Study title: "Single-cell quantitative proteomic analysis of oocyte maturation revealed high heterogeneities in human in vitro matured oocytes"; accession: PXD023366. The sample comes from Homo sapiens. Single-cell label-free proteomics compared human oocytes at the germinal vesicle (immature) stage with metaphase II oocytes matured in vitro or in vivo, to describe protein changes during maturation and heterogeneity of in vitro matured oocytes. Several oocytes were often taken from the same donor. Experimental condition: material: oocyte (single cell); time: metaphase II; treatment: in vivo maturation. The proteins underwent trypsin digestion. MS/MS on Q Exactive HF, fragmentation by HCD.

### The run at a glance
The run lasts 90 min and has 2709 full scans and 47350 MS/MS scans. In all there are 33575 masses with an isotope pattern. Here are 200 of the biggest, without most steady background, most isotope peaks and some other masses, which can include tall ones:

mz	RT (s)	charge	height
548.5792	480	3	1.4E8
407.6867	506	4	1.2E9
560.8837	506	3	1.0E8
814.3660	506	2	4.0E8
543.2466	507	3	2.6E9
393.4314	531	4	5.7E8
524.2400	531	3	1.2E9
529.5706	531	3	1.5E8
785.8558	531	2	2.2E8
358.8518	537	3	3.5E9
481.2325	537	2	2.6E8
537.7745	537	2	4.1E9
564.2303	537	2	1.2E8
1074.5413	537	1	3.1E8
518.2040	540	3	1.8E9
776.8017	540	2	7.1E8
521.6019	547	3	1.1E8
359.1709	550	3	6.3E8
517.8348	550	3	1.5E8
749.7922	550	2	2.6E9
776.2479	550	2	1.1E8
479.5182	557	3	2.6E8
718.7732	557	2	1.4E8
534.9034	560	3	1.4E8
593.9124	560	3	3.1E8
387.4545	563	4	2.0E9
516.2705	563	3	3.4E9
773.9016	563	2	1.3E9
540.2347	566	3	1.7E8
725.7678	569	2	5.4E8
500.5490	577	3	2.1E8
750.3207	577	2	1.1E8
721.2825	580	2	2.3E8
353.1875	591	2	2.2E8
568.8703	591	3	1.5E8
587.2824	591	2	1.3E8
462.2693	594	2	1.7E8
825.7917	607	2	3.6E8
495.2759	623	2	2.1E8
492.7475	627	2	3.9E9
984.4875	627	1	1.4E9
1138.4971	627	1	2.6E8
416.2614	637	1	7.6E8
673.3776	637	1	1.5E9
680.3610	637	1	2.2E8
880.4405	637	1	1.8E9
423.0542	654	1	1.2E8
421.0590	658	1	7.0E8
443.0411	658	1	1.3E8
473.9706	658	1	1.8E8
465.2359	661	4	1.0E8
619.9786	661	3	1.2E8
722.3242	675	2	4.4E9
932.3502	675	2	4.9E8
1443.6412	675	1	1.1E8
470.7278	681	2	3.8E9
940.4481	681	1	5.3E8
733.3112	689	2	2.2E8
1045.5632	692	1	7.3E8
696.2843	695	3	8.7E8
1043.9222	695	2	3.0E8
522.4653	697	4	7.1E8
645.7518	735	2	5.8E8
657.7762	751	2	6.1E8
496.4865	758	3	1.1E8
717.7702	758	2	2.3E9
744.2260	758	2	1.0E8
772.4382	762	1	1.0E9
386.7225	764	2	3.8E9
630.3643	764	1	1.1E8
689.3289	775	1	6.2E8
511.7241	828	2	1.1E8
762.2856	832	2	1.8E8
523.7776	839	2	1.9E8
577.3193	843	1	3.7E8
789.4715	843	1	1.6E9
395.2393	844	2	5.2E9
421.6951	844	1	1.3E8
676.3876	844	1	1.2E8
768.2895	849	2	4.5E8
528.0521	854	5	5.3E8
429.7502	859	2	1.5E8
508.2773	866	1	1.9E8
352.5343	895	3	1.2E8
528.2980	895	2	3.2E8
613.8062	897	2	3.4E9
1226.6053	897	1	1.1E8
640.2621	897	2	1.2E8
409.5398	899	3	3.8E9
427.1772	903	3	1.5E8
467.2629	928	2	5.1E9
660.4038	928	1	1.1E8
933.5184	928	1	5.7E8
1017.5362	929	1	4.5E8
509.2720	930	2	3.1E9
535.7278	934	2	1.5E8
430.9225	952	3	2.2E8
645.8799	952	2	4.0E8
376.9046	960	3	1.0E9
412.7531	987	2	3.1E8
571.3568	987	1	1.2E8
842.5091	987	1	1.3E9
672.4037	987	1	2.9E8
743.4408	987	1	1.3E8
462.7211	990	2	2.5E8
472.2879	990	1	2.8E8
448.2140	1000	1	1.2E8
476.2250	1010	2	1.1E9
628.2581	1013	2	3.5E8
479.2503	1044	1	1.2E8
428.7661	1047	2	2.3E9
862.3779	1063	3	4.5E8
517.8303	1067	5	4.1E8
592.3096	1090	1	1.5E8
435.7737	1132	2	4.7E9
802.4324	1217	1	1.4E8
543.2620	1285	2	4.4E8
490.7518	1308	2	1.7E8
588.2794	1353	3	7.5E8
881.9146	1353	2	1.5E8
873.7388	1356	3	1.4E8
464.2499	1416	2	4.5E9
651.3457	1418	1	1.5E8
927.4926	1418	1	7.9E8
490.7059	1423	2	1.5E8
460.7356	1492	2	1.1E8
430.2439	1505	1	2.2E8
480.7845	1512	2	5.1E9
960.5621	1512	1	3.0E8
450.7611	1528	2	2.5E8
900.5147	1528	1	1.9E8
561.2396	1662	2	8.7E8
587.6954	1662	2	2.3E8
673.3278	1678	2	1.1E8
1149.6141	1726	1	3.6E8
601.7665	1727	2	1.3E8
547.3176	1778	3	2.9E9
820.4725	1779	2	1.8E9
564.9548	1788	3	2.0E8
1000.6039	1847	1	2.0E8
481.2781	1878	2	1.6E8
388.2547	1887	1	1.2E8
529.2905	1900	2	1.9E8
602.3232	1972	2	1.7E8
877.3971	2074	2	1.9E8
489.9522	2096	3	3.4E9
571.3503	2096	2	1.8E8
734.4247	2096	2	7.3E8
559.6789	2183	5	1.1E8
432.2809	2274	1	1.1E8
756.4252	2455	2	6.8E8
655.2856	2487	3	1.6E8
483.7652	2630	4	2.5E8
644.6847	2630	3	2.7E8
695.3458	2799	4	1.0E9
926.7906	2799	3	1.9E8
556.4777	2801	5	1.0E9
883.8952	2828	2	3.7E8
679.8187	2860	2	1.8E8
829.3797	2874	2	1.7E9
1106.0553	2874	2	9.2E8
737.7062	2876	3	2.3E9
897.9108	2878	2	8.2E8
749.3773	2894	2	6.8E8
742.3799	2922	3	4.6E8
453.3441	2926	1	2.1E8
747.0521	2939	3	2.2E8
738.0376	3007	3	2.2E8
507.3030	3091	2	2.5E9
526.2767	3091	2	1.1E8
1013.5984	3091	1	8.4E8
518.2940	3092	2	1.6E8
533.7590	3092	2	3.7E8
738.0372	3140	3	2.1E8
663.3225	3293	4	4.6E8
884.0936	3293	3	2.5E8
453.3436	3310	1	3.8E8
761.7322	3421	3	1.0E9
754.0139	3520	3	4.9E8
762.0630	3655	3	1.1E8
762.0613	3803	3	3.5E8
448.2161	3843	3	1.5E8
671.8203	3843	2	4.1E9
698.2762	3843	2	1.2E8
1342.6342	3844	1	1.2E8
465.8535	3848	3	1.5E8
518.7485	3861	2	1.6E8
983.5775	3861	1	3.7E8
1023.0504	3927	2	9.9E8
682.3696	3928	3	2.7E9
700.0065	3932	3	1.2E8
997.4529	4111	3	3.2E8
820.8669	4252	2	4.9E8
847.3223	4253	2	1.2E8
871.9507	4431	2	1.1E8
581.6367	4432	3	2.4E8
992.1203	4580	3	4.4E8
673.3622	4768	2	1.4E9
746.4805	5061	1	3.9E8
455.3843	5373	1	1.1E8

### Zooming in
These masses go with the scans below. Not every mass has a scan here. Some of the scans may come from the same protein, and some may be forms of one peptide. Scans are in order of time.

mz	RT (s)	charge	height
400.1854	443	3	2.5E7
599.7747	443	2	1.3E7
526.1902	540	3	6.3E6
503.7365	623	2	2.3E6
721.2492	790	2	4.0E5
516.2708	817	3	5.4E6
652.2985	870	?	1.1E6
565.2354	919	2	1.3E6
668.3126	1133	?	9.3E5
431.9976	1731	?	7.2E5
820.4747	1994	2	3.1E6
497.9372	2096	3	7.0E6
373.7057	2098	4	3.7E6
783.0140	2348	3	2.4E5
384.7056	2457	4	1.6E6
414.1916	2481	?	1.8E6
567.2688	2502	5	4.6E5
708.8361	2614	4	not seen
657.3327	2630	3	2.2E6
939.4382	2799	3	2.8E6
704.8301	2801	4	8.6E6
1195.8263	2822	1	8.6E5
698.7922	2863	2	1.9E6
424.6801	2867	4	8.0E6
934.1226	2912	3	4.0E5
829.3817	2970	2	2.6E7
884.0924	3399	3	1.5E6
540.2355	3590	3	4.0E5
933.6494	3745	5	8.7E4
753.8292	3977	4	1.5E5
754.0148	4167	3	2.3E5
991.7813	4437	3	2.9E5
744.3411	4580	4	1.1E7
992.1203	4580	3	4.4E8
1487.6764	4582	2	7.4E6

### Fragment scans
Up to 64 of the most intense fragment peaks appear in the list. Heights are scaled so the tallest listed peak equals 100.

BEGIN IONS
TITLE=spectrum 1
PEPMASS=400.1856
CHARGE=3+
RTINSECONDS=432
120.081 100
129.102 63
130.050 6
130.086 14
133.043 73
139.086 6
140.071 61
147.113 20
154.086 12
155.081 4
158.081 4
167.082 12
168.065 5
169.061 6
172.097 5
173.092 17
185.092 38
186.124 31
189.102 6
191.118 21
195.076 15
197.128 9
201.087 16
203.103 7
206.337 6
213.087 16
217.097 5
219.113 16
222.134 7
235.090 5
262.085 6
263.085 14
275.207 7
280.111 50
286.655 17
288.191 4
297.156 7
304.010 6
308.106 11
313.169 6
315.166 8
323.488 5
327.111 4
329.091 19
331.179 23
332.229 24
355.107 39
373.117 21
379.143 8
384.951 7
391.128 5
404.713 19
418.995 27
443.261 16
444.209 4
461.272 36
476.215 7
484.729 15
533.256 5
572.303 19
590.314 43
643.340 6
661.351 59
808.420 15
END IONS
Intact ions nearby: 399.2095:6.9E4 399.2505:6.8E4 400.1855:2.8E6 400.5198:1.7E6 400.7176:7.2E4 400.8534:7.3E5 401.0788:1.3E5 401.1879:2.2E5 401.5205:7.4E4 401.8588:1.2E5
Peak annotations: 120.081 = immonium F; 129.102 = y1-H2O+; 130.086 = y1-NH3+; 133.043 = immonium C(cam); 147.113 = y1+; 173.092 = internal AE-CO; 186.124 = internal GK; 191.118 = internal FA-CO; 201.087 = internal AE; 203.103 = a2+; 213.087 = b2-H2O+; 219.113 = internal FA; 222.134 = y4-H2O++; 262.085 = internal TC(+57.02); 275.207 = y2+; 280.111 = internal C(+57.02)F-CO; 286.655 = y5-H2O++; 297.156 = internal EGK-H2O; 308.106 = internal C(+57.02)F; 315.166 = internal EGK; 323.488 = y8+++; 331.179 = y6++; 332.229 = y3+; 373.117 = b3-H2O+; 379.143 = internal C(+57.02)FA; 391.128 = b3+; 404.713 = y7++; 443.261 = y4-H2O+; 444.209 = internal EEGK; 461.272 = y4+; 476.215 = y8-NH3++; 484.729 = y8++; 572.303 = y5-H2O+; 590.314 = y5+; 643.340 = y6-H2O+; 661.351 = y6+; 808.420 = y7+
Candidate: ETC(+57.02)FAEEGKK (prob. 99%)
Source protein: Albumin (ALB, P02768)

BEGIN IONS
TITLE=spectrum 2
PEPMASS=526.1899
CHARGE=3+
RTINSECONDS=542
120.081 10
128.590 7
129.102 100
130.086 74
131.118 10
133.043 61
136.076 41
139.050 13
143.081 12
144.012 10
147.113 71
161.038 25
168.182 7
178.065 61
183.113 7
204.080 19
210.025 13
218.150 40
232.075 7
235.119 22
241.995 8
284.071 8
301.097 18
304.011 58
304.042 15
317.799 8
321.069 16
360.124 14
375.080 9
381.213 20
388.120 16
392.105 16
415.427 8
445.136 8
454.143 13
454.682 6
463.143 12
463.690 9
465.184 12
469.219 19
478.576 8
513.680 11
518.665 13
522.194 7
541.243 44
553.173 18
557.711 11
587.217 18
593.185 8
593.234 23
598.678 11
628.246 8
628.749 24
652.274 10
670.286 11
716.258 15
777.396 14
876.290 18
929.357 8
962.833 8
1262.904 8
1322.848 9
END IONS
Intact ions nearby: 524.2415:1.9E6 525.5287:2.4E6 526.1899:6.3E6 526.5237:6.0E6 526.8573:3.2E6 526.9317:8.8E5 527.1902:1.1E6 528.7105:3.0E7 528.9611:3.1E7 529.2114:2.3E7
Peak annotations: 129.102 = y1-H2O+; 130.086 = y1-NH3+; 133.043 = a1+; 136.076 = immonium Y; 143.081 = internal AA; 147.113 = y1+; 204.080 = internal C(+57.02)A-CO; 218.150 = y2+; 232.075 = internal C(+57.02)A; 235.119 = internal PH; 321.069 = b2+; 381.213 = y3+; 392.105 = b3+; 445.136 = b4-H2O+; 454.143 = b8++; 463.143 = b4+; 513.680 = y8-NH3++; 518.665 = b9++; 522.194 = y8++; 541.243 = y4+; 557.711 = y9++; 593.234 = y10++; 598.678 = b10++; 628.749 = y11++; 652.274 = y5-H2O+; 670.286 = y5+
Candidate: C(+57.02)C(+57.02)AAADPHEC(+57.02)YAK with an aluminium ion in place of three protons (+23.958 Da) (unlocalised) (prob. 90%)
Source protein: Albumin (ALB, P02768)

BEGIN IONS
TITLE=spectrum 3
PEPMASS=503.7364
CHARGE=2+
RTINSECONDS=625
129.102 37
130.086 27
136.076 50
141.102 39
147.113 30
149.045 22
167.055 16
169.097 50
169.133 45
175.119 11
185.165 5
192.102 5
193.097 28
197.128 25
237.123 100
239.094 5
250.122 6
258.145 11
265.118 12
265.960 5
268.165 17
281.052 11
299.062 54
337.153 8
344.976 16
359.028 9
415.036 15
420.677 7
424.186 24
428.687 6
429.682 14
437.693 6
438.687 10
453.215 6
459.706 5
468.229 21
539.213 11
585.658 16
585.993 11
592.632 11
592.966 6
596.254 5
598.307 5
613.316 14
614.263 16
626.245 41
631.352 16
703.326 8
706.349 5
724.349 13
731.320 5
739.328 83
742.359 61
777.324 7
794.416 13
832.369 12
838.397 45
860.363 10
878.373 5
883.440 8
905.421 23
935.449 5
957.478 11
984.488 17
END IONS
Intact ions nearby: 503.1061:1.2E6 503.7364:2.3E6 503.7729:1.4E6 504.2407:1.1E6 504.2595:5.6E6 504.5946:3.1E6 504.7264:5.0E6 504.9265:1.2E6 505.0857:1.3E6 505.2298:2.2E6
Peak annotations: none
Candidate: not identified

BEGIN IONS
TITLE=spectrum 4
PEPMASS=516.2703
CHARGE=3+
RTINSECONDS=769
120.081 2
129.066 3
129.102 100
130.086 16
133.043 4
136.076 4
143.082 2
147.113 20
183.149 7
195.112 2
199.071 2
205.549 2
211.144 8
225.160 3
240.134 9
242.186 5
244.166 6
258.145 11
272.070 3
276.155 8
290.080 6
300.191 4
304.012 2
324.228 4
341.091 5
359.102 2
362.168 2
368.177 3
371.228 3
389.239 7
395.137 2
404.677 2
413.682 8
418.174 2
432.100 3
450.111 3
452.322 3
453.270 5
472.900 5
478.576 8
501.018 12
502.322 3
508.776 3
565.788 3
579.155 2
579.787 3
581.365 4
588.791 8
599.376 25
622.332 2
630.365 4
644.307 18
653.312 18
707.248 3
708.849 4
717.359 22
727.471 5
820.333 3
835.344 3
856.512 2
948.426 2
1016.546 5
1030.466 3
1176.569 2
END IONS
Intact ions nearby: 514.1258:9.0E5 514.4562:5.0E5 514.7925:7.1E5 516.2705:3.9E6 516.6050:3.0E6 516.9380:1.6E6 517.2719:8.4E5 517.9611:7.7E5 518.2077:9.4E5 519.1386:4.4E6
Peak annotations: 129.102 = y1-H2O+; 130.086 = y1-NH3+; 133.043 = immonium C(cam); 147.113 = y1+; 183.149 = internal PL-CO; 211.144 = internal PL; 225.160 = b2-NH3+; 242.186 = b2+; 258.145 = y2-H2O+; 272.070 = internal EC(+57.02)-H2O; 276.155 = y2+; 290.080 = internal EC(+57.02); 300.191 = y5++; 324.228 = internal PLL; 371.228 = b3+; 389.239 = y3+; 418.174 = internal KEC(+57.02); 432.100 = internal EC(+57.02)C(+57.02)-H2O; 450.111 = internal EC(+57.02)C(+57.02); 452.322 = internal KPLL; 453.270 = internal PLLE; 478.576 = y11+++; 502.322 = y4+; 508.776 = y8++; 579.155 = internal EC(+57.02)C(+57.02)E; 579.787 = b9++; 581.365 = y5-H2O+; 588.791 = y9++; 599.376 = y5+; 644.307 = y10-H2O++; 653.312 = y10++; 708.849 = y11-NH3++; 717.359 = y11++; 727.471 = y6+; 820.333 = b6+; 856.512 = y7+; 948.426 = b7+; 1016.546 = y8+; 1176.569 = y9+
Candidate: LKEC(+57.02)C(+57.02)EKPLLEK (prob. 99%)
Source protein: Albumin (ALB, P02768)

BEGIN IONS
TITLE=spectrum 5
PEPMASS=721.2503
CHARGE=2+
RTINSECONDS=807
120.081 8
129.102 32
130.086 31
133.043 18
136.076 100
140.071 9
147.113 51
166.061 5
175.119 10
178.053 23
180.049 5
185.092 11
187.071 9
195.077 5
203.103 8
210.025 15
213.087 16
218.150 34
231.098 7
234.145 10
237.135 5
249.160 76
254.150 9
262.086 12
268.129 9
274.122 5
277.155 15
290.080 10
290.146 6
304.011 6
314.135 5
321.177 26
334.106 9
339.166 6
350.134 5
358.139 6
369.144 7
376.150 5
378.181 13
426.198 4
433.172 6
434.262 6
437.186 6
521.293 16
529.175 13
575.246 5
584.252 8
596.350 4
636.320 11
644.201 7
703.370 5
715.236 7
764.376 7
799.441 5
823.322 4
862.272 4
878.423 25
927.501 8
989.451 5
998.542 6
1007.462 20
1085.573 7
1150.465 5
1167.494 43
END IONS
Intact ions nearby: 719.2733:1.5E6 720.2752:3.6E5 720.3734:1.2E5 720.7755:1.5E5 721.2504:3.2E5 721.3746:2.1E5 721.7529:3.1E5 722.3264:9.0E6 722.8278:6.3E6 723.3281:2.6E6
Peak annotations: 129.102 = y1-H2O+; 130.086 = y1-NH3+; 133.043 = immonium C(cam); 136.076 = immonium Y; 147.113 = y1+; 203.103 = a2+; 213.087 = b2-H2O+; 218.150 = y2+; 231.098 = b2+; 334.106 = internal GEM(+15.99); 350.134 = internal YGE; 376.150 = b3-H2O+; 378.181 = y3+; 433.172 = b4-H2O+; 529.175 = y4+; 644.201 = y5+; 715.236 = y6+; 862.272 = y7+
Candidate: ETYGEM(+15.99)ADC(+47.98)C(+57.02)AK (prob. 90%)
Source protein: Albumin (ALB, P02768)

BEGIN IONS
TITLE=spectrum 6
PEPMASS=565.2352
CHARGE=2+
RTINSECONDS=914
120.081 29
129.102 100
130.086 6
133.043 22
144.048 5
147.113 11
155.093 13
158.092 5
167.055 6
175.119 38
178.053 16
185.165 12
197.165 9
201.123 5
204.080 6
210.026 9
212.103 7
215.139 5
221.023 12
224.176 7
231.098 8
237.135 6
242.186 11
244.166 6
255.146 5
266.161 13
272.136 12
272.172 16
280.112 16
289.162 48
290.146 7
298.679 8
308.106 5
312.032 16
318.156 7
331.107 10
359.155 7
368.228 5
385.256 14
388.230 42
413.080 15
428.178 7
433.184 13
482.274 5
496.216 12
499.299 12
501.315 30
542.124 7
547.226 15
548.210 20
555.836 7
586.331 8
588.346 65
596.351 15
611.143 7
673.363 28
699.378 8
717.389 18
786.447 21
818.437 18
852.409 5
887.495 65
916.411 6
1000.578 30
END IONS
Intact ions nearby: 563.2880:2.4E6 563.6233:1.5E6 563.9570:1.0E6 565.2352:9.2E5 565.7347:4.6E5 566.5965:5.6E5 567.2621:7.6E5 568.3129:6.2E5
Peak annotations: 133.043 = a1+; 158.092 = y1-NH3+; 175.119 = y1+; 272.136 = y2-NH3+; 289.162 = y2+; 312.032 = b2+; 388.230 = y3+; 413.080 = b3+; 501.315 = y4+; 542.124 = b4+; 588.346 = y5+; 611.143 = b5-H2O+; 699.378 = y6-H2O+; 717.389 = y6+; 818.437 = y7+
Candidate: C(+57.02)C(+47.98)TESLVNR (prob. 90%)
Source protein: Albumin (ALB, P02768)

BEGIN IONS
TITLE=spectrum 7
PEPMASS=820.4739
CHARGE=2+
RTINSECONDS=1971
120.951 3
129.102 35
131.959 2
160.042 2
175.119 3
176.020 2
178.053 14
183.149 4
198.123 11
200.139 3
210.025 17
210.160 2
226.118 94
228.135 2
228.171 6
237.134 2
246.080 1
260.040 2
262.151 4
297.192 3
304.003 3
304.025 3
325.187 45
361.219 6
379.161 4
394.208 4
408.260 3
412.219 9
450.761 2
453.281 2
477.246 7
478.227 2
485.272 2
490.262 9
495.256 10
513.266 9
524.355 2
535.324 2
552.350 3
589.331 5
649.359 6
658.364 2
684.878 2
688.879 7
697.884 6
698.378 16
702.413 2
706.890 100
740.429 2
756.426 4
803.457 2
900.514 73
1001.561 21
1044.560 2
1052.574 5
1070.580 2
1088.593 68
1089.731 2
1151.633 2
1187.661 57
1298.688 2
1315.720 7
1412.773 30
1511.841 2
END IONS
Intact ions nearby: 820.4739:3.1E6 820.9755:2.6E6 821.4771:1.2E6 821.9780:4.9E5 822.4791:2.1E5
Peak annotations: 175.119 = y1+; 198.123 = internal PQ-CO; 200.139 = internal QV-CO; 210.160 = b2-H2O+; 226.118 = internal PQ; 228.135 = internal QV; 228.171 = b2+; 262.151 = y2+; 325.187 = internal VPQ; 361.219 = y3+; 412.219 = internal PQVS; 450.761 = y8++; 453.281 = b4+; 490.262 = y4+; 513.266 = internal PQVST; 524.355 = a5+; 535.324 = b5-NH3+; 552.350 = b5+; 589.331 = y5+; 649.359 = y12-H2O++; 658.364 = y12++; 697.884 = y13-H2O++; 698.378 = y13-NH3++; 702.413 = y6+; 706.890 = y13++; 740.429 = b7+; 756.426 = y14++; 803.457 = y7+; 900.514 = y8+; 1001.561 = y9+; 1070.580 = y10-H2O+; 1088.593 = y10+; 1187.661 = y11+; 1298.688 = y12-NH3+; 1315.720 = y12+; 1412.773 = y13+; 1511.841 = y14+
Candidate: KVPQVSTPTLVEVSR (prob. 99%)
Source protein: Albumin (ALB, P02768)

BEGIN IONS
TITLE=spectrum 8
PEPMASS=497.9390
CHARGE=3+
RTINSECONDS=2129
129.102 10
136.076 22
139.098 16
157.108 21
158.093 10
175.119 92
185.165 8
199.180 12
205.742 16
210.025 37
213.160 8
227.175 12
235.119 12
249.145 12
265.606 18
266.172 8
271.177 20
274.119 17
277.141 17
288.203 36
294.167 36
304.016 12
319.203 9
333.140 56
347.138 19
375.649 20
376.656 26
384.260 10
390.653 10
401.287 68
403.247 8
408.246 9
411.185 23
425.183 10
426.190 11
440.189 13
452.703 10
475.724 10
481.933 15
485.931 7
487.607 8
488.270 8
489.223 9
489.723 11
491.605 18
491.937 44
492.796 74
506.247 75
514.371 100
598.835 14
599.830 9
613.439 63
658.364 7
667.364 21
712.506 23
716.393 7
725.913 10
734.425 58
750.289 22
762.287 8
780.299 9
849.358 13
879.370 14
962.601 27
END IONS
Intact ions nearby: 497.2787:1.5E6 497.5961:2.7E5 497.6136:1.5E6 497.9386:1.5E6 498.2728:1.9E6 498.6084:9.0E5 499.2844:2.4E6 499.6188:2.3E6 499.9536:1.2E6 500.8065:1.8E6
Peak annotations: 136.076 = immonium Y; 157.108 = y1-H2O+; 158.093 = y1-NH3+; 175.119 = y1+; 185.165 = internal VL-CO; 199.180 = internal LL-CO; 213.160 = internal VL; 227.175 = internal LL; 235.119 = internal HP; 265.606 = b4++; 266.172 = a2+; 271.177 = y2-NH3+; 277.141 = b2-NH3+; 288.203 = y2+; 294.167 = b2+; 347.138 = b5++; 384.260 = y3-NH3+; 390.653 = b6++; 401.287 = y3+; 440.189 = b7++; 489.723 = b8++; 491.937 = parent-H2O+++; 514.371 = y4+; 599.830 = y10++; 613.439 = y5+; 712.506 = y6+; 762.287 = b6-H2O+; 780.299 = b6+; 879.370 = b7+; 962.601 = y8+
Candidate: RHPDYSVVLLLR with an aluminium ion in place of three protons (+23.958 Da) (unlocalised) (prob. 90%)
Source protein: Albumin (ALB, P02768)

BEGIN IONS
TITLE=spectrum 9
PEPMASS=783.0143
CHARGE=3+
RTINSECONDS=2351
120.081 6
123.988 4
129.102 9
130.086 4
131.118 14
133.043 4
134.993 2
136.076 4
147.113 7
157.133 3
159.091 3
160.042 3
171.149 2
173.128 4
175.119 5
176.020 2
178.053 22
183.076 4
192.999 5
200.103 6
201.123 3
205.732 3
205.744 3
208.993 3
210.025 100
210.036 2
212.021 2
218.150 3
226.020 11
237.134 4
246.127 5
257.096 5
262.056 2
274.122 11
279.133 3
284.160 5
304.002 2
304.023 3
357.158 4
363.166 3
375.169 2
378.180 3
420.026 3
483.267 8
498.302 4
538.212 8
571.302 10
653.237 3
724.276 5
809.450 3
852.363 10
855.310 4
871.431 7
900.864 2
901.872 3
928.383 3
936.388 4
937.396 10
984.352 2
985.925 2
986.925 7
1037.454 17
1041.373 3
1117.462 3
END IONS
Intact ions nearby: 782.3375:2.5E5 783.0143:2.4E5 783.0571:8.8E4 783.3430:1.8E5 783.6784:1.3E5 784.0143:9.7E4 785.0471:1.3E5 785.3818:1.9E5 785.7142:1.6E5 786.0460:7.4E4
Peak annotations: 129.102 = y1-H2O+; 130.086 = y1-NH3+; 133.043 = immonium C(cam); 136.076 = immonium Y; 147.113 = y1+; 201.123 = y2-NH3+; 218.150 = y2+; 246.127 = a2+; 274.122 = b2+; 357.158 = b3-H2O+; 375.169 = b3+; 378.180 = y3+; 538.212 = y4+; 653.237 = y5+; 724.276 = y6+; 901.872 = y15++; 928.383 = y16-H2O++; 937.396 = y16++; 986.925 = y17++; 1037.454 = y18++; 1117.462 = y19++
Candidate: LC(+57.02)TVATLRET(-18.01)YGEM(+15.99)ADC(+57.02)C(+57.02)AK (prob. 25%) / LC(+57.02)TVAT(-18.01)LRETYGEM(+15.99)ADC(+57.02)C(+57.02)AK (prob. 25%) / LC(+57.02)TVATLRE(-18.01)TYGEM(+15.99)ADC(+57.02)C(+57.02)AK (prob. 20%) / LC(+57.02)TVATLRETYGE(-18.01)M(+15.99)ADC(+57.02)C(+57.02)AK (prob. 15%)
Source protein: Albumin (ALB, P02768)

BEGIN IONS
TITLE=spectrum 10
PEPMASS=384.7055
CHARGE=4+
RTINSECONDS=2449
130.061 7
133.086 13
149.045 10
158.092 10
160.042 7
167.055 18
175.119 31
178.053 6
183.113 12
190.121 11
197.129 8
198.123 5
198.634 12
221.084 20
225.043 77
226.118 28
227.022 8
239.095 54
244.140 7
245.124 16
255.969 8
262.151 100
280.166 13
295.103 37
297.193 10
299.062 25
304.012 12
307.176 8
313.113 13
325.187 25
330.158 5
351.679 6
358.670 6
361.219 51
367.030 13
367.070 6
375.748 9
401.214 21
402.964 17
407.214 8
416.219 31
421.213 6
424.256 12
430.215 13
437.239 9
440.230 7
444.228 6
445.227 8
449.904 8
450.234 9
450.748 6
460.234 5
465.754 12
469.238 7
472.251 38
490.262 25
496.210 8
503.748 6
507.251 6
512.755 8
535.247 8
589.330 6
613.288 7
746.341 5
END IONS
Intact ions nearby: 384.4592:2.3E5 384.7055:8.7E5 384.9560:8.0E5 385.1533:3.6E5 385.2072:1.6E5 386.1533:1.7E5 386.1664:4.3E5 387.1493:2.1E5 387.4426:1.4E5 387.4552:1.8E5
Peak annotations: none
Candidate: not identified

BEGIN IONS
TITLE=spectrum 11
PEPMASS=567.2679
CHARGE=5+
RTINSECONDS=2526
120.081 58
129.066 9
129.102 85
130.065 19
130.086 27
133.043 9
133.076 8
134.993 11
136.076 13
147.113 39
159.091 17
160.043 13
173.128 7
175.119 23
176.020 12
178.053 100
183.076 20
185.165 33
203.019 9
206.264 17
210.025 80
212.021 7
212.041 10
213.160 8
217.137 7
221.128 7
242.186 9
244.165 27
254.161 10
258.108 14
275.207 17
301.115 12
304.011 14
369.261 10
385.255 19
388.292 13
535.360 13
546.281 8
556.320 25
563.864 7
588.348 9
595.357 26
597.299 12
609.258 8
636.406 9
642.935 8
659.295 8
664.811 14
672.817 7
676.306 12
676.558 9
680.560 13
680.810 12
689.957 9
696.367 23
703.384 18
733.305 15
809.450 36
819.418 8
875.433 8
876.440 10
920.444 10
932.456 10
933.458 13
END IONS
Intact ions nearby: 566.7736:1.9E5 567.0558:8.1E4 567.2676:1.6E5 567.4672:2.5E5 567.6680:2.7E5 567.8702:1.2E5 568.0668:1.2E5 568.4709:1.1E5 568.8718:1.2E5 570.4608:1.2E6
Peak annotations: 120.081 = immonium F; 129.102 = y1-H2O+; 130.086 = y1-NH3+; 133.043 = immonium C(cam); 147.113 = y1+; 185.165 = a2+; 213.160 = b2+; 275.207 = y2+; 369.261 = b3+; 388.292 = y3+; 535.360 = y4+; 563.864 = parent-NH3^5; 595.357 = b5+; 636.406 = y5+; 689.957 = b17+++; 809.450 = b7+; 932.456 = y7+
Candidate: LVRPEVDVM(+15.99)C(+57.02)TAFHDNEETFLKK, carrying a potassium ion in place of a proton (+37.956 Da) at an undetermined site (prob. 90%)
Source protein: Albumin (ALB, P02768)

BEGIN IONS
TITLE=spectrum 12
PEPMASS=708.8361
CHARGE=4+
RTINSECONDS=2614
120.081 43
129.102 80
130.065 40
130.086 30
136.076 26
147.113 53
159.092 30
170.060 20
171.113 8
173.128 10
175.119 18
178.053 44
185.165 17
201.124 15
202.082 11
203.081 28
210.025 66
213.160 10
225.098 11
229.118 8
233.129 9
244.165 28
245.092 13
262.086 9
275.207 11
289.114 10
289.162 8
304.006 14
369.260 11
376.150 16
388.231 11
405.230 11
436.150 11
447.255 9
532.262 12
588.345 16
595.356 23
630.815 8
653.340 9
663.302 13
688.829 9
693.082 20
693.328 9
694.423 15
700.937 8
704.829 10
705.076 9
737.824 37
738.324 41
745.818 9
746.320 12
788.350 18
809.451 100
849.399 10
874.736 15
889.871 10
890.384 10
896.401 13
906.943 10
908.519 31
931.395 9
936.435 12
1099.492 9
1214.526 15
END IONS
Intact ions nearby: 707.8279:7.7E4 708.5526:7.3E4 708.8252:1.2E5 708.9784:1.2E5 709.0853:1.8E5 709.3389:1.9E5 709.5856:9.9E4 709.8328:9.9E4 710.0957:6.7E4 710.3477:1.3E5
Peak annotations: 120.081 = immonium F; 129.102 = y1-H2O+; 130.086 = y1-NH3+; 147.113 = y1+; 185.165 = a2+; 213.160 = b2+; 275.207 = y2+; 369.260 = b3+; 405.230 = b7++; 595.356 = b5+; 694.423 = b6+; 809.451 = b7+; 908.519 = b8+
Candidate: LVRPEVDVM(+15.99)C(+57.02)TAFHDNEETFLKK with a potassium ion in place of a proton (+37.956 Da); the site is not settled (prob. 40%)
Source protein: Albumin (ALB, P02768), if the peptide is right

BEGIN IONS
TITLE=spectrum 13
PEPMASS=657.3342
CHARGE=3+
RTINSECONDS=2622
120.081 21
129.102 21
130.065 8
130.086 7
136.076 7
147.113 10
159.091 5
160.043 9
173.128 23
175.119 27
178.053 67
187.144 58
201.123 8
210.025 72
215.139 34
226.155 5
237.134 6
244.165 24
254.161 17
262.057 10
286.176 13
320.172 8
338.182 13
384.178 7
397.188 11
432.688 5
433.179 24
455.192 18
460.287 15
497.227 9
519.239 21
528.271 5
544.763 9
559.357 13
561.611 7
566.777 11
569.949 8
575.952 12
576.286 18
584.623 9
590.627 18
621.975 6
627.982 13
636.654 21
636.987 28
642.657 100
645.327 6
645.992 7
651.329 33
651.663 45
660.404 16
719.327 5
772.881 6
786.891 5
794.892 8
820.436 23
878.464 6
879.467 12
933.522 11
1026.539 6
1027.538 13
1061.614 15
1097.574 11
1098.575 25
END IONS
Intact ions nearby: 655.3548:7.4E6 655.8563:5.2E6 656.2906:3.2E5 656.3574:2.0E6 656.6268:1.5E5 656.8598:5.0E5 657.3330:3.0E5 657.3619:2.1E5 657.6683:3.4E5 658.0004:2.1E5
Peak annotations: 120.081 = immonium F; 173.128 = a2+; 175.119 = y1+; 201.123 = b2+; 286.176 = internal ATL; 320.172 = b3-H2O+; 338.182 = b3+; 455.192 = b8++; 460.287 = y4+; 519.239 = b9++; 559.357 = y5+; 566.777 = b10-H2O++; 590.627 = y15+++; 651.329 = parent-H2O+++; 651.663 = parent-NH3+++; 660.404 = y6+; 820.436 = y7+; 933.522 = y8+; 1061.614 = y9+
Candidate: SLHTLFGDKLC(+57.02)TVATLR plus a calcium ion in place of two protons (+37.947 Da), site not determined (prob. 90%)
Source protein: Albumin (ALB, P02768)

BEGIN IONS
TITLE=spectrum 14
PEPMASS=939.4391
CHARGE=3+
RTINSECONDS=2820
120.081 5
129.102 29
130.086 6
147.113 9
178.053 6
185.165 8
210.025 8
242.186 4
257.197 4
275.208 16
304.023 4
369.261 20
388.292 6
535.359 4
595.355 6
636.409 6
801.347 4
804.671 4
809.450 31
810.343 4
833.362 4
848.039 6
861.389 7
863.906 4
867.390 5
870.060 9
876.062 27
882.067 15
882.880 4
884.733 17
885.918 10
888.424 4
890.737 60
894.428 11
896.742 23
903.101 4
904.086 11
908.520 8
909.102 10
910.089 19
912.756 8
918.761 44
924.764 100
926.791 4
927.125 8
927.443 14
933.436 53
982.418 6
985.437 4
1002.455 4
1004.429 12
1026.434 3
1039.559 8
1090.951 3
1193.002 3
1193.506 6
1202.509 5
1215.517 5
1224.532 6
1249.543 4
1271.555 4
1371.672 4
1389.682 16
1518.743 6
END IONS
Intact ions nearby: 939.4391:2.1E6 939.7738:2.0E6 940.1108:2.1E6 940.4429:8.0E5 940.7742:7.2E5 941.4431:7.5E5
Against scan 11, the neutral mass is about 16.01 Da lighter. Shared peaks include that scan's b3+, b5+, b7+, y1+, y2+, y3+, y4+ and y5+.
Peak annotations: 120.081 = immonium F; 129.102 = y1-H2O+; 130.086 = y1-NH3+; 147.113 = y1+; 185.165 = a2+; 257.197 = y2-H2O+; 275.208 = y2+; 369.261 = b3+; 388.292 = y3+; 535.359 = y4+; 595.355 = b5+; 636.409 = y5+; 809.450 = b7+; 885.918 = b15++; 908.520 = b8+; 933.436 = parent-H2O+++; 1004.429 = y16++; 1026.434 = b17++; 1039.559 = b9+; 1090.951 = b18++; 1215.517 = y20-H2O++; 1224.532 = y20++; 1271.555 = b21++; 1371.672 = b12+; 1518.743 = b13+
Candidate: LVRPEVDVMC(+57.02)TAFHDNEETFLKK and a calcium ion in place of two protons (+37.947 Da), position not fixed by the fragments (prob. 90%)
Source protein: Albumin (ALB, P02768)

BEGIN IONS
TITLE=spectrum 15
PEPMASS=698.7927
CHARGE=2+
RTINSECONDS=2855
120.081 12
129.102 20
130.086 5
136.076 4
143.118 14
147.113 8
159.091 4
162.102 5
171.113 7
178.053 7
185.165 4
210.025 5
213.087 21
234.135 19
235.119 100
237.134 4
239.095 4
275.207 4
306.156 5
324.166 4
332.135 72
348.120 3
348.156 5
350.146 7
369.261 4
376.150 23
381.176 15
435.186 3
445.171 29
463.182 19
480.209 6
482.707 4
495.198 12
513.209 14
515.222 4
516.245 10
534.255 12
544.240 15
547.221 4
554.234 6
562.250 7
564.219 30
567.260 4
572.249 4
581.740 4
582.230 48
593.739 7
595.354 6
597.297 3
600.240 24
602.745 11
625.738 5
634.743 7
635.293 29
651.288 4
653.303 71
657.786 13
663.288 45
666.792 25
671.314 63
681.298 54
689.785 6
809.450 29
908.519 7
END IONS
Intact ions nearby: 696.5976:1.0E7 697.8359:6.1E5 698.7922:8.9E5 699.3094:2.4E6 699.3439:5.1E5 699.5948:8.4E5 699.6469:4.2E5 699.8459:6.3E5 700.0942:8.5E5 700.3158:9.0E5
Peak annotations: none
Candidate: none found

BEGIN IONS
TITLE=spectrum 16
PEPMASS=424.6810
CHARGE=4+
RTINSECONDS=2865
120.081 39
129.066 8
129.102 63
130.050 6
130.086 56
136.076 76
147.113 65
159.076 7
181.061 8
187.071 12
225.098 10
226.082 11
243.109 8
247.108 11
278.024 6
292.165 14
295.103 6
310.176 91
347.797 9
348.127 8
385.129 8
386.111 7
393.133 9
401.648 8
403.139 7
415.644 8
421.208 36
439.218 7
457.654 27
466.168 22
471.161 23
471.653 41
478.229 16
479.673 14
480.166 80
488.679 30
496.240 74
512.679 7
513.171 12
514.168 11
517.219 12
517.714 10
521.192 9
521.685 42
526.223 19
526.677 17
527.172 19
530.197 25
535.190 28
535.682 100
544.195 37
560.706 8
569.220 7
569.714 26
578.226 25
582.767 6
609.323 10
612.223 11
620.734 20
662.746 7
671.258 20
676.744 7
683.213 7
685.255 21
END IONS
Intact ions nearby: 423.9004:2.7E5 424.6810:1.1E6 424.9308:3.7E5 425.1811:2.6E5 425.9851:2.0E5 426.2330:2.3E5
Peak annotations: 120.081 = immonium F; 129.102 = y1-H2O+; 130.086 = y1-NH3+; 136.076 = immonium Y; 147.113 = y1+; 225.098 = b2-H2O+; 226.082 = b2-NH3+; 243.109 = b2+; 292.165 = y2-H2O+; 310.176 = y2+; 385.129 = b3-H2O+; 386.111 = b3-NH3+; 403.139 = b3+; 421.208 = y3-H2O+; 439.218 = y3+; 478.229 = y4-H2O+; 496.240 = y4+; 514.168 = b4-H2O+; 517.219 = y8-H2O++; 517.714 = y8-NH3++; 526.223 = y8++; 582.767 = y9++; 609.323 = y5+
Candidate: QNC(+57.02)ELFEQLGEYK, carrying a calcium ion in place of two protons (+37.947 Da) at an undetermined site (prob. 90%)
Source protein: Albumin (ALB, P02768)

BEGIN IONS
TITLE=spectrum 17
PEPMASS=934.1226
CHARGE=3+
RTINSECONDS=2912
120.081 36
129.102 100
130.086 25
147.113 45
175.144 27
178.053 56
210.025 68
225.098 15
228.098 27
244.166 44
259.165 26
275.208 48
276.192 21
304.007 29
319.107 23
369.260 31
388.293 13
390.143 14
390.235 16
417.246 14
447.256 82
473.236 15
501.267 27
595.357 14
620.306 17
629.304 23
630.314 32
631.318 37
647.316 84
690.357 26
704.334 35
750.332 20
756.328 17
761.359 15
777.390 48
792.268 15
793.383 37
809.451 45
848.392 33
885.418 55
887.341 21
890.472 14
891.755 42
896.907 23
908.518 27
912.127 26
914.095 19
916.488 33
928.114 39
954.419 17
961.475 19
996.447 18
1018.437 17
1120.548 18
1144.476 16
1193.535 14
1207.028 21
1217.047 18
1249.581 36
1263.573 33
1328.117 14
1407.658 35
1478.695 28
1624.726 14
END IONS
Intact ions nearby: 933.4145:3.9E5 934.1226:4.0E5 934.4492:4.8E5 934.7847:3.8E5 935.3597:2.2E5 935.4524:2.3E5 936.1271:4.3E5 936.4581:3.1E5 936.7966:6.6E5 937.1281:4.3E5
Peak annotations: 120.081 = immonium F; 129.102 = y1-H2O+; 130.086 = y1-NH3+; 147.113 = y1+; 275.208 = y2+; 369.260 = b3+; 388.293 = y3+; 595.357 = b5+; 809.451 = b7+; 896.907 = b15++; 908.518 = b8+; 928.114 = parent-H2O+++; 996.447 = y16++; 1207.028 = b20++; 1263.573 = b21++
Candidate: LVRPEVDVMC(+57.02)TAFHDNEETFLKK and a sodium ion in place of a proton (+21.982 Da), position not fixed by the fragments (prob. 40%)
Source protein: Albumin (ALB, P02768), if the peptide is right

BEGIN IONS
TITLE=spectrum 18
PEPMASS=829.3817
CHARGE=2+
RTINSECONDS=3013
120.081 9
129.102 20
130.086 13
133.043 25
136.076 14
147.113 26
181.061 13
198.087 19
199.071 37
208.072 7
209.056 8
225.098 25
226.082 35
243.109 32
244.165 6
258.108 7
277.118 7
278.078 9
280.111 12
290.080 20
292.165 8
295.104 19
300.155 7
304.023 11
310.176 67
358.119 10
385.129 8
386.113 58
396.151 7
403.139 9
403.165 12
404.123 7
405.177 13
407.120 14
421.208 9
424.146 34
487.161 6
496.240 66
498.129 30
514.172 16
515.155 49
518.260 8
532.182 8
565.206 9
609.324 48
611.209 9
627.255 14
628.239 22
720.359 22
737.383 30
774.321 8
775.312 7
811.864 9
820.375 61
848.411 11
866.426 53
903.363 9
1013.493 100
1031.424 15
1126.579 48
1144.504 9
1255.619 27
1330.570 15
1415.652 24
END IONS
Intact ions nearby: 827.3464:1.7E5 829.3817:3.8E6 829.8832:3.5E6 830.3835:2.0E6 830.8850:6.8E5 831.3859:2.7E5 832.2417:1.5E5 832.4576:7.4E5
Compared with scan 16, the neutral mass is about 37.95 Da lighter. The peaks in common include that scan's b2+, b3+, y1+, y2+, y4+ and y5+.
Peak annotations: 120.081 = immonium F; 129.102 = y1-H2O+; 130.086 = y1-NH3+; 133.043 = immonium C(cam); 136.076 = immonium Y; 147.113 = y1+; 225.098 = b2-H2O+; 226.082 = b2-NH3+; 243.109 = b2+; 258.108 = internal EQ; 277.118 = internal FE; 290.080 = internal C(+57.02)E; 292.165 = y2-H2O+; 300.155 = internal LGE; 310.176 = y2+; 385.129 = b3-H2O+; 386.113 = b3-NH3+; 403.139 = b3+; 403.165 = internal C(+57.02)EL; 404.123 = internal NC(+57.02)E; 405.177 = internal FEQ; 421.208 = y3-H2O+; 496.240 = y4+; 514.172 = b4-H2O+; 515.155 = b4-NH3+; 518.260 = internal LFEQ; 532.182 = b4+; 609.324 = y5+; 627.255 = b5-H2O+; 628.239 = b5-NH3+; 720.359 = y6-NH3+; 737.383 = y6+; 774.321 = b6-H2O+; 775.312 = b6-NH3+; 820.375 = parent-H2O++; 848.411 = y7-H2O+; 866.426 = y7+; 903.363 = b7-H2O+; 1013.493 = y8+; 1031.424 = b8-H2O+; 1126.579 = y9+; 1144.504 = b9-H2O+; 1255.619 = y10+; 1330.570 = b11-H2O+; 1415.652 = y11+
Candidate: QNC(+57.02)ELFEQLGEYK (prob. 99%)
Source protein: Albumin (ALB, P02768)

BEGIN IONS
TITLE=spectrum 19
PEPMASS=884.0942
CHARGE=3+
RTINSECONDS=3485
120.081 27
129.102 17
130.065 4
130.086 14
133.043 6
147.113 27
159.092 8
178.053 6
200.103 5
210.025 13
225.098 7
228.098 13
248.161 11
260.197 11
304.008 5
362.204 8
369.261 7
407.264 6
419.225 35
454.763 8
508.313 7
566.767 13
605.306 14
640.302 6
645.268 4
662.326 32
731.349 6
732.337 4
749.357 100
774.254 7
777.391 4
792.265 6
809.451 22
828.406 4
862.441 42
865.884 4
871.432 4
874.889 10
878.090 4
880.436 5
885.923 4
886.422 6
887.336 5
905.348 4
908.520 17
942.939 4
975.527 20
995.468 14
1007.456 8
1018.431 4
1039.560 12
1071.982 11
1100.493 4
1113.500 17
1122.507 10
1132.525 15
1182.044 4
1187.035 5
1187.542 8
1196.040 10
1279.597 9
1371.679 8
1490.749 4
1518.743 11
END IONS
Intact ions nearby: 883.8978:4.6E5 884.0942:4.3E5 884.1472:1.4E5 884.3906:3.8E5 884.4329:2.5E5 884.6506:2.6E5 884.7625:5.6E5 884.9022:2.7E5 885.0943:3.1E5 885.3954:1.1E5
Relative to scan 14, this peptide measures about 166.03 Da lighter. Recurring here: scan 14's b3+, b7+, b8+, b9+, b12+, b13+, b15++ and y1+.
Peak annotations: 120.081 = immonium F; 129.102 = y1-H2O+; 130.086 = y1-NH3+; 133.043 = immonium C(cam); 147.113 = y1+; 260.197 = y2+; 369.261 = b3+; 407.264 = y3+; 454.763 = b8++; 508.313 = y4+; 566.767 = y9++; 640.302 = y10++; 809.451 = b7+; 828.406 = b14++; 878.090 = parent-H2O+++; 880.436 = y7+; 885.923 = b15++; 886.422 = b15++ 13C; 908.520 = b8+; 942.939 = b16++; 995.468 = y8+; 1007.456 = b17++; 1039.560 = b9+; 1071.982 = b18++; 1113.500 = b19-H2O++; 1122.507 = b19++; 1132.525 = y9+; 1187.035 = b20-H2O++; 1187.542 = b20-H2O++ 13C; 1196.040 = b20++; 1279.597 = y10+; 1371.679 = b12+; 1490.749 = a13+; 1518.743 = b13+
Candidate: LVRPEVDVMC(+57.02)TAFHDNEETFLK (prob. 99%)
Source protein: Albumin (ALB, P02768)

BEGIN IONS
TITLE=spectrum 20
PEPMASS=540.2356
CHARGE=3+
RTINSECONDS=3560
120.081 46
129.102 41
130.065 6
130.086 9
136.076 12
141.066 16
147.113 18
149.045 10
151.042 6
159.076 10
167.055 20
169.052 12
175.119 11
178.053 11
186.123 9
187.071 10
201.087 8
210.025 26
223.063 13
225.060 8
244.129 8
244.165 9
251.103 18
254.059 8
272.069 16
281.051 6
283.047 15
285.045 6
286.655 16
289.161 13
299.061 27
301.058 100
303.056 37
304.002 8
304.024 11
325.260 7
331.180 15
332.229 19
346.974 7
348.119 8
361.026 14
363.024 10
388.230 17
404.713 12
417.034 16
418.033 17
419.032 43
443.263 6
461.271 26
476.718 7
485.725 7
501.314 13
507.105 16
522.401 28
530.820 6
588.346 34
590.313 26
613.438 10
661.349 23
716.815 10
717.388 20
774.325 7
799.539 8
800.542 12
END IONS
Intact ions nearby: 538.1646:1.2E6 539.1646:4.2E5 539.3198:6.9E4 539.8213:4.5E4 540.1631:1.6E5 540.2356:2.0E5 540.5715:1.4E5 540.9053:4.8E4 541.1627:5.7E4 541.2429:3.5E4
Against scan 1, this peptide measures about 420.15 Da heavier. Shared peaks include scan 1's y1+, y3+, y4+, y5+, y6+, y6++ and y7++.
Peak annotations: 120.081 = immonium F; 129.102 = y1-H2O+; 130.086 = y1-NH3+; 147.113 = y1+; 159.076 = a2+; 187.071 = b2+; 286.655 = y5-H2O++; 331.180 = y6++; 332.229 = y3+; 404.713 = y7++; 443.263 = y4-H2O+; 461.271 = y4+; 590.313 = y5+; 661.349 = y6+; 716.815 = y12++; 774.325 = y13++
Candidate: ADDKETC(+47.98)FAEEGKK (prob. 85%)
Source protein: Albumin (ALB, P02768)

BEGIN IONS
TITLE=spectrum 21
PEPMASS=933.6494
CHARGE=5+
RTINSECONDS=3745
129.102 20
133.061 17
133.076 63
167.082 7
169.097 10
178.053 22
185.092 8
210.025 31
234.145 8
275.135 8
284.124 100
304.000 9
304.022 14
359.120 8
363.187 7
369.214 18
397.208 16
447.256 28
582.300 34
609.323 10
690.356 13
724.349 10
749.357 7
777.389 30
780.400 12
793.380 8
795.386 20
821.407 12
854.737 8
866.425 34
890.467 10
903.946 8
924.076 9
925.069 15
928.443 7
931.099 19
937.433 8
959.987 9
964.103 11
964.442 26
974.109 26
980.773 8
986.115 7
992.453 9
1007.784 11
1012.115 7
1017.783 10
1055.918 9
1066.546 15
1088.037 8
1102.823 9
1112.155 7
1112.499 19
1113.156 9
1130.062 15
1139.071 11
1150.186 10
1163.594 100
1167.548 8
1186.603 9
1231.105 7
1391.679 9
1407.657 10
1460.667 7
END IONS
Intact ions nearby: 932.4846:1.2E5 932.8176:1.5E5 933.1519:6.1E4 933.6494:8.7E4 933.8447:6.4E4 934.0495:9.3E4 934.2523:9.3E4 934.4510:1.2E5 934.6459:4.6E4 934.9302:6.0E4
Peak annotations: 129.102 = y1-H2O+; 234.145 = y2+; 284.124 = internal PAD; 359.120 = internal END; 363.187 = y3+; 369.214 = internal PSLA; 397.208 = internal PADL; 582.300 = y11++; 609.323 = y5+; 724.349 = y6+; 780.400 = y15++; 795.386 = y7+; 866.425 = y8+; 1066.546 = y10+; 1163.594 = y11+
Candidate: LK(+162.05)EC(+57.02)C(+57.02)EKPLLEKSHC(+57.02)IAEVENDEMPADLPSLAADFVESK (prob. 25%) / LKEC(+57.02)C(+57.02)EKPLLEK(+162.05)SHC(+57.02)IAEVENDEMPADLPSLAADFVESK (prob. 5%)
Source protein: Albumin (ALB, P02768), if the peptide is right

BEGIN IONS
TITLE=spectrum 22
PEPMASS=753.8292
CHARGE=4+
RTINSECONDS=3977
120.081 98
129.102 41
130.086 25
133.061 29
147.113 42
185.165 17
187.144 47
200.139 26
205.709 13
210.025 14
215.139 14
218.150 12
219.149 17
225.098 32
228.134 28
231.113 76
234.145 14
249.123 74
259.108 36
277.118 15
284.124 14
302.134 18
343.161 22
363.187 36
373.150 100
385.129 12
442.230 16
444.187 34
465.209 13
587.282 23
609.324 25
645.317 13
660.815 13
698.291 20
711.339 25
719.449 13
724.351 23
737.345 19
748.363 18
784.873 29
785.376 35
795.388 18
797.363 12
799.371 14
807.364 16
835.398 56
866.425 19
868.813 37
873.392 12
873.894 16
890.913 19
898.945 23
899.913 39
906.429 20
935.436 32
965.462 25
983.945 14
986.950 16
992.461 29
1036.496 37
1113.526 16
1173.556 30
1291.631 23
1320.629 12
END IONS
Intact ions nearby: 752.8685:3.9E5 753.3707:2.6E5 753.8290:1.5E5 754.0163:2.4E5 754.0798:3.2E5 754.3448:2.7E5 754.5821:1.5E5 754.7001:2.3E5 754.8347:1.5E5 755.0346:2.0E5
Peak annotations: 120.081 = immonium F; 129.102 = y1-H2O+; 130.086 = y1-NH3+; 147.113 = y1+; 225.098 = b2+; 234.145 = y2+; 343.161 = internal VEN; 363.187 = y3+; 385.129 = b3+; 609.324 = y5+; 698.291 = b6+; 724.351 = y6+; 795.388 = y7+; 797.363 = b7+; 799.371 = y15++; 866.425 = y8+; 868.813 = b15++
Candidate: SHC(+57.02)IAEVENDEMPADLPSLAADFVESK + a calcium ion in place of two protons (+37.947 Da) (site open) (prob. 90%)
Source protein: Albumin (ALB, P02768)

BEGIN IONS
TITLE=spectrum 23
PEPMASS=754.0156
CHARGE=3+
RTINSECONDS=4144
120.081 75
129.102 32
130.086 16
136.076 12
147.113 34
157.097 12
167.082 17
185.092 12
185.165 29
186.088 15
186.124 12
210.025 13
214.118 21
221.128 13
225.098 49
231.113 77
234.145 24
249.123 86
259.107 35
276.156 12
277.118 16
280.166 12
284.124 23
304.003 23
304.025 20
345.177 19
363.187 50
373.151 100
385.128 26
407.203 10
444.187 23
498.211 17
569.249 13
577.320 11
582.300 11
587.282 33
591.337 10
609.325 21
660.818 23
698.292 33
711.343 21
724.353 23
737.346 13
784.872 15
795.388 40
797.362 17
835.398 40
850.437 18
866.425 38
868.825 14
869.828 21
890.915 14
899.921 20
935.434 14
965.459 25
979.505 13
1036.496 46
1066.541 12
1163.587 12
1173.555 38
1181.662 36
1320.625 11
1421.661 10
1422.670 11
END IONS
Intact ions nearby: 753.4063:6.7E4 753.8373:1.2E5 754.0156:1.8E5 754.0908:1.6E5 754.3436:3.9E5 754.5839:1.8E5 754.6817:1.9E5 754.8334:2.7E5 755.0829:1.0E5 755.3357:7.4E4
Peak annotations: 120.081 = immonium F; 129.102 = y1-H2O+; 130.086 = y1-NH3+; 147.113 = y1+; 186.088 = internal NA; 249.123 = a2+; 259.107 = b2-H2O+; 276.156 = y2+; 277.118 = b2+; 345.177 = y3-H2O+; 363.187 = y3+; 373.151 = b3-H2O+; 444.187 = b4-H2O+; 577.320 = y5+; 587.282 = y10++; 660.818 = y11++; 711.343 = y12++; 737.346 = y6+; 784.872 = y13++; 835.398 = y14++; 850.437 = y7+; 890.915 = y15-H2O++; 899.921 = y15++; 935.434 = y16++; 965.459 = y8+; 1036.496 = y9+; 1173.555 = y10+; 1320.625 = y11+; 1421.661 = y12+; 1422.670 = y12+ 13C
Candidate: EFNAETFTFHADIC(+57.02)TLSEK (prob. 99%)
Source protein: Albumin (ALB, P02768)

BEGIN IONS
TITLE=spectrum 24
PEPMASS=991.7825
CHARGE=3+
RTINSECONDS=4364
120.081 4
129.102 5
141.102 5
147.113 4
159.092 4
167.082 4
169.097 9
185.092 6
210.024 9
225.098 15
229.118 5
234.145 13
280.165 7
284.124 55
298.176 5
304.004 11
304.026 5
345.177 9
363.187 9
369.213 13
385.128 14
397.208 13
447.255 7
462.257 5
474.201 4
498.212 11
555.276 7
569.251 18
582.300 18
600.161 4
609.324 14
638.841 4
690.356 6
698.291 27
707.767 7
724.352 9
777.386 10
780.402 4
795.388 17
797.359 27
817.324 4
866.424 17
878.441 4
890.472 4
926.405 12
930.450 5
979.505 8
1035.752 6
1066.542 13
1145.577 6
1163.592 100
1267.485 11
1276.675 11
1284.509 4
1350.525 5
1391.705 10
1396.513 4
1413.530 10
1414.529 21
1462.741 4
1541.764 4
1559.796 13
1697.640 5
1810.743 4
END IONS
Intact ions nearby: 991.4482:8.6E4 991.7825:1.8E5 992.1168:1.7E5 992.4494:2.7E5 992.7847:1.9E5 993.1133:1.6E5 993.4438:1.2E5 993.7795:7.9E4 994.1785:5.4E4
Compared with scan 22, this peptide measures about 38.96 Da lighter. Shared peaks include that scan's b7+, y1+, y2+, y3+, y5+, y6+, y7+ and y8+.
Peak annotations: 120.081 = immonium F; 129.102 = y1-H2O+; 141.102 = internal PA-CO; 147.113 = y1+; 167.082 = internal PS-H2O; 169.097 = internal PA; 185.092 = internal PS; 225.098 = b2+; 229.118 = internal EV; 234.145 = y2+; 280.165 = internal LPS-H2O; 284.124 = internal PAD; 298.176 = internal LPS; 345.177 = y3-H2O+; 363.187 = y3+; 369.213 = internal PSLA; 385.128 = b3+; 397.208 = internal PADL; 462.257 = y4+; 474.201 = internal C(+57.02)IAE; 498.212 = b4+; 555.276 = internal PSLAAD; 569.251 = b5+; 582.300 = y11++; 609.324 = y5+; 638.841 = y12++; 698.291 = b6+; 707.767 = b12++; 724.352 = y6+; 780.402 = y15++; 795.388 = y7+; 797.359 = b7+; 866.424 = y8+; 926.405 = b8+; 979.505 = y9+; 1066.542 = y10+; 1145.577 = y11-H2O+; 1163.592 = y11+; 1267.485 = b11+; 1276.675 = y12+; 1350.525 = b12-CH4SO+; 1391.705 = y13+; 1396.513 = b12-H2O+; 1414.529 = b12+; 1462.741 = y14+; 1559.796 = y15+; 1697.640 = b15+
Candidate: SHC(+57.02)IAEVEN(-17.03)DEM(+15.99)PADLPSLAADFVESK (prob. 70%)
Source protein: Albumin (ALB, P02768), if the peptide is right

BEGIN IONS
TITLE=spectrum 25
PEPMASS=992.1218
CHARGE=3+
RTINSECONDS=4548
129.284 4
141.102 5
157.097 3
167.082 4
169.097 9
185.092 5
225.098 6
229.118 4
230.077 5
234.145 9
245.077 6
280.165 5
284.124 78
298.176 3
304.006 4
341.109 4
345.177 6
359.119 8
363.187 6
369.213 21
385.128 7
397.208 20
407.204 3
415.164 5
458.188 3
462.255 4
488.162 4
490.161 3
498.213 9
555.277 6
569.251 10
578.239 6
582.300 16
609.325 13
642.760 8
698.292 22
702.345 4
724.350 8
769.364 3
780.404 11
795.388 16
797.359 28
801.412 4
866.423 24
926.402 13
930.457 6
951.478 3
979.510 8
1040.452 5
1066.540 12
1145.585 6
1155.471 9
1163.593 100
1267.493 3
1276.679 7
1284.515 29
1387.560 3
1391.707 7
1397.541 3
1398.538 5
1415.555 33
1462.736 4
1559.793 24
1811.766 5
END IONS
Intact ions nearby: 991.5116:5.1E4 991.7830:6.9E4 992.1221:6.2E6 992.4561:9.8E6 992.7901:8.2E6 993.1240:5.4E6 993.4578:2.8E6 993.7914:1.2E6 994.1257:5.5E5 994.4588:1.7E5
Compared with scan 22, the neutral mass is about 37.94 Da lighter. Recurring here: scan 22's b6+, b7+, y2+, y3+, y5+, y6+, y7+ and y8+. Shifted by that mass, divided by the ion's charge: scan 22's y15++ to 780.404.
Peak annotations: 141.102 = internal PA-CO; 157.097 = internal PS-CO; 167.082 = internal PS-H2O; 169.097 = internal PA; 185.092 = internal PS; 225.098 = b2+; 229.118 = internal EV; 230.077 = internal ND; 234.145 = y2+; 245.077 = internal DE; 280.165 = internal LPS-H2O; 284.124 = internal PAD; 298.176 = internal LPS; 341.109 = internal END-H2O; 345.177 = y3-H2O+; 359.119 = internal END; 363.187 = y3+; 369.213 = internal PSLA; 385.128 = b3+; 397.208 = internal PADL; 415.164 = internal MPAD; 458.188 = internal VEND; 462.255 = y4+; 488.162 = internal ENDE; 490.161 = internal NDEM; 498.213 = b4+; 555.277 = internal PSLAAD; 569.251 = b5+; 578.239 = b10++; 582.300 = y11++; 609.325 = y5+; 642.760 = b11++; 698.292 = b6+; 724.350 = y6+; 769.364 = a7+; 780.404 = y15++; 795.388 = y7+; 797.359 = b7+; 866.423 = y8+; 926.402 = b8+; 979.510 = y9+; 1040.452 = b9+; 1066.540 = y10+; 1145.585 = y11-H2O+; 1155.471 = b10+; 1163.593 = y11+; 1267.493 = b11-NH3+; 1276.679 = y12+; 1284.515 = b11+; 1387.560 = a12+; 1391.707 = y13+; 1397.541 = b12-H2O+; 1398.538 = b12-NH3+; 1415.555 = b12+; 1462.736 = y14+; 1559.793 = y15+; 1811.766 = b16+
Candidate: SHC(+57.02)IAEVENDEMPADLPSLAADFVESK (prob. 99%)
Source protein: Albumin (ALB, P02768)

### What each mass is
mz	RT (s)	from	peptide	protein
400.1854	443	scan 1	ETC(+57.02)FAEEGKK	ALB
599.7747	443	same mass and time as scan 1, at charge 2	ETC(+57.02)FAEEGKK	ALB
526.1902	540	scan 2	C(+57.02)C(+57.02)AAADPHEC(+57.02)YAK with an aluminium ion in place of three protons (+23.958 Da) (unlocalised)	ALB
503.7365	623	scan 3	no label	-
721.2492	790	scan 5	ETYGEM(+15.99)ADC(+47.98)C(+57.02)AK	ALB
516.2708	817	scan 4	LKEC(+57.02)C(+57.02)EKPLLEK	ALB
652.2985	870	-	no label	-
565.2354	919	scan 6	C(+57.02)C(+47.98)TESLVNR	ALB
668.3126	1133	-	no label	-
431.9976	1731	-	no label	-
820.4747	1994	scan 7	KVPQVSTPTLVEVSR	ALB
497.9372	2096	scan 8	RHPDYSVVLLLR with an aluminium ion in place of three protons (+23.958 Da); the site is not settled	ALB
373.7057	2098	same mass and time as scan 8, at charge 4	RHPDYSVVLLLR and an aluminium ion in place of three protons (+23.958 Da), position not fixed by the fragments	ALB
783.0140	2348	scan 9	LC(+57.02)TVATLRET(-18.01)YGEM(+15.99)ADC(+57.02)C(+57.02)AK (site uncertain)	ALB
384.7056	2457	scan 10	no label	-
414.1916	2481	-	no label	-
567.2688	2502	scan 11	LVRPEVDVM(+15.99)C(+57.02)TAFHDNEETFLKK plus a potassium ion in place of a proton (+37.956 Da), site not determined	ALB
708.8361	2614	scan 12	LVRPEVDVM(+15.99)C(+57.02)TAFHDNEETFLKK and a potassium ion in place of a proton (+37.956 Da), position not fixed by the fragments (only a guess)	ALB, if the peptide is right
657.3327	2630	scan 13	SLHTLFGDKLC(+57.02)TVATLR and a calcium ion in place of two protons (+37.947 Da), position not fixed by the fragments	ALB
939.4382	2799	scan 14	LVRPEVDVMC(+57.02)TAFHDNEETFLKK and a calcium ion in place of two protons (+37.947 Da), position not fixed by the fragments	ALB
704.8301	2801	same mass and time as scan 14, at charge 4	LVRPEVDVMC(+57.02)TAFHDNEETFLKK, carrying a calcium ion in place of two protons (+37.947 Da) at an undetermined site	ALB
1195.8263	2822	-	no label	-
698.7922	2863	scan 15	no label	-
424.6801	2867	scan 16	QNC(+57.02)ELFEQLGEYK with a calcium ion in place of two protons (+37.947 Da); the site is not settled	ALB
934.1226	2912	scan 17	LVRPEVDVMC(+57.02)TAFHDNEETFLKK plus a sodium ion in place of a proton (+21.982 Da), site not determined (only a guess)	ALB, if the peptide is right
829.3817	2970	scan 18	QNC(+57.02)ELFEQLGEYK	ALB
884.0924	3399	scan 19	LVRPEVDVMC(+57.02)TAFHDNEETFLK	ALB
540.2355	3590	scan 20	ADDKETC(+47.98)FAEEGKK	ALB
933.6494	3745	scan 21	LK(+162.05)EC(+57.02)C(+57.02)EKPLLEKSHC(+57.02)IAEVENDEMPADLPSLAADFVESK (only a guess)	ALB, if the peptide is right
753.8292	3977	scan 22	SHC(+57.02)IAEVENDEMPADLPSLAADFVESK plus a calcium ion in place of two protons (+37.947 Da), site not determined	ALB
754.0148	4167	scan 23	EFNAETFTFHADIC(+57.02)TLSEK	ALB
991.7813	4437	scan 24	SHC(+57.02)IAEVEN(-17.03)DEM(+15.99)PADLPSLAADFVESK (uncertain)	ALB, if the peptide is right
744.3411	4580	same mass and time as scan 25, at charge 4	SHC(+57.02)IAEVENDEMPADLPSLAADFVESK	ALB
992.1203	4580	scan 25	SHC(+57.02)IAEVENDEMPADLPSLAADFVESK	ALB
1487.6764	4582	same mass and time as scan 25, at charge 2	SHC(+57.02)IAEVENDEMPADLPSLAADFVESK	ALB

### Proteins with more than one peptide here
- Scans 1, 2, 4, 5, 6, 7, 8, 9, 11, 13, 14, 16, 18, 19, 20, 22, 23 and 25: 15 peptides of Albumin (ALB, P02768). These scans cover residues 89-117, 139-161, 299-337, 361-372, 384-396, 414-426, 438-452, 500-508, 525-543 and 585-598 of its 609 residues. Scans 12, 17, 21 and 24 may belong here too.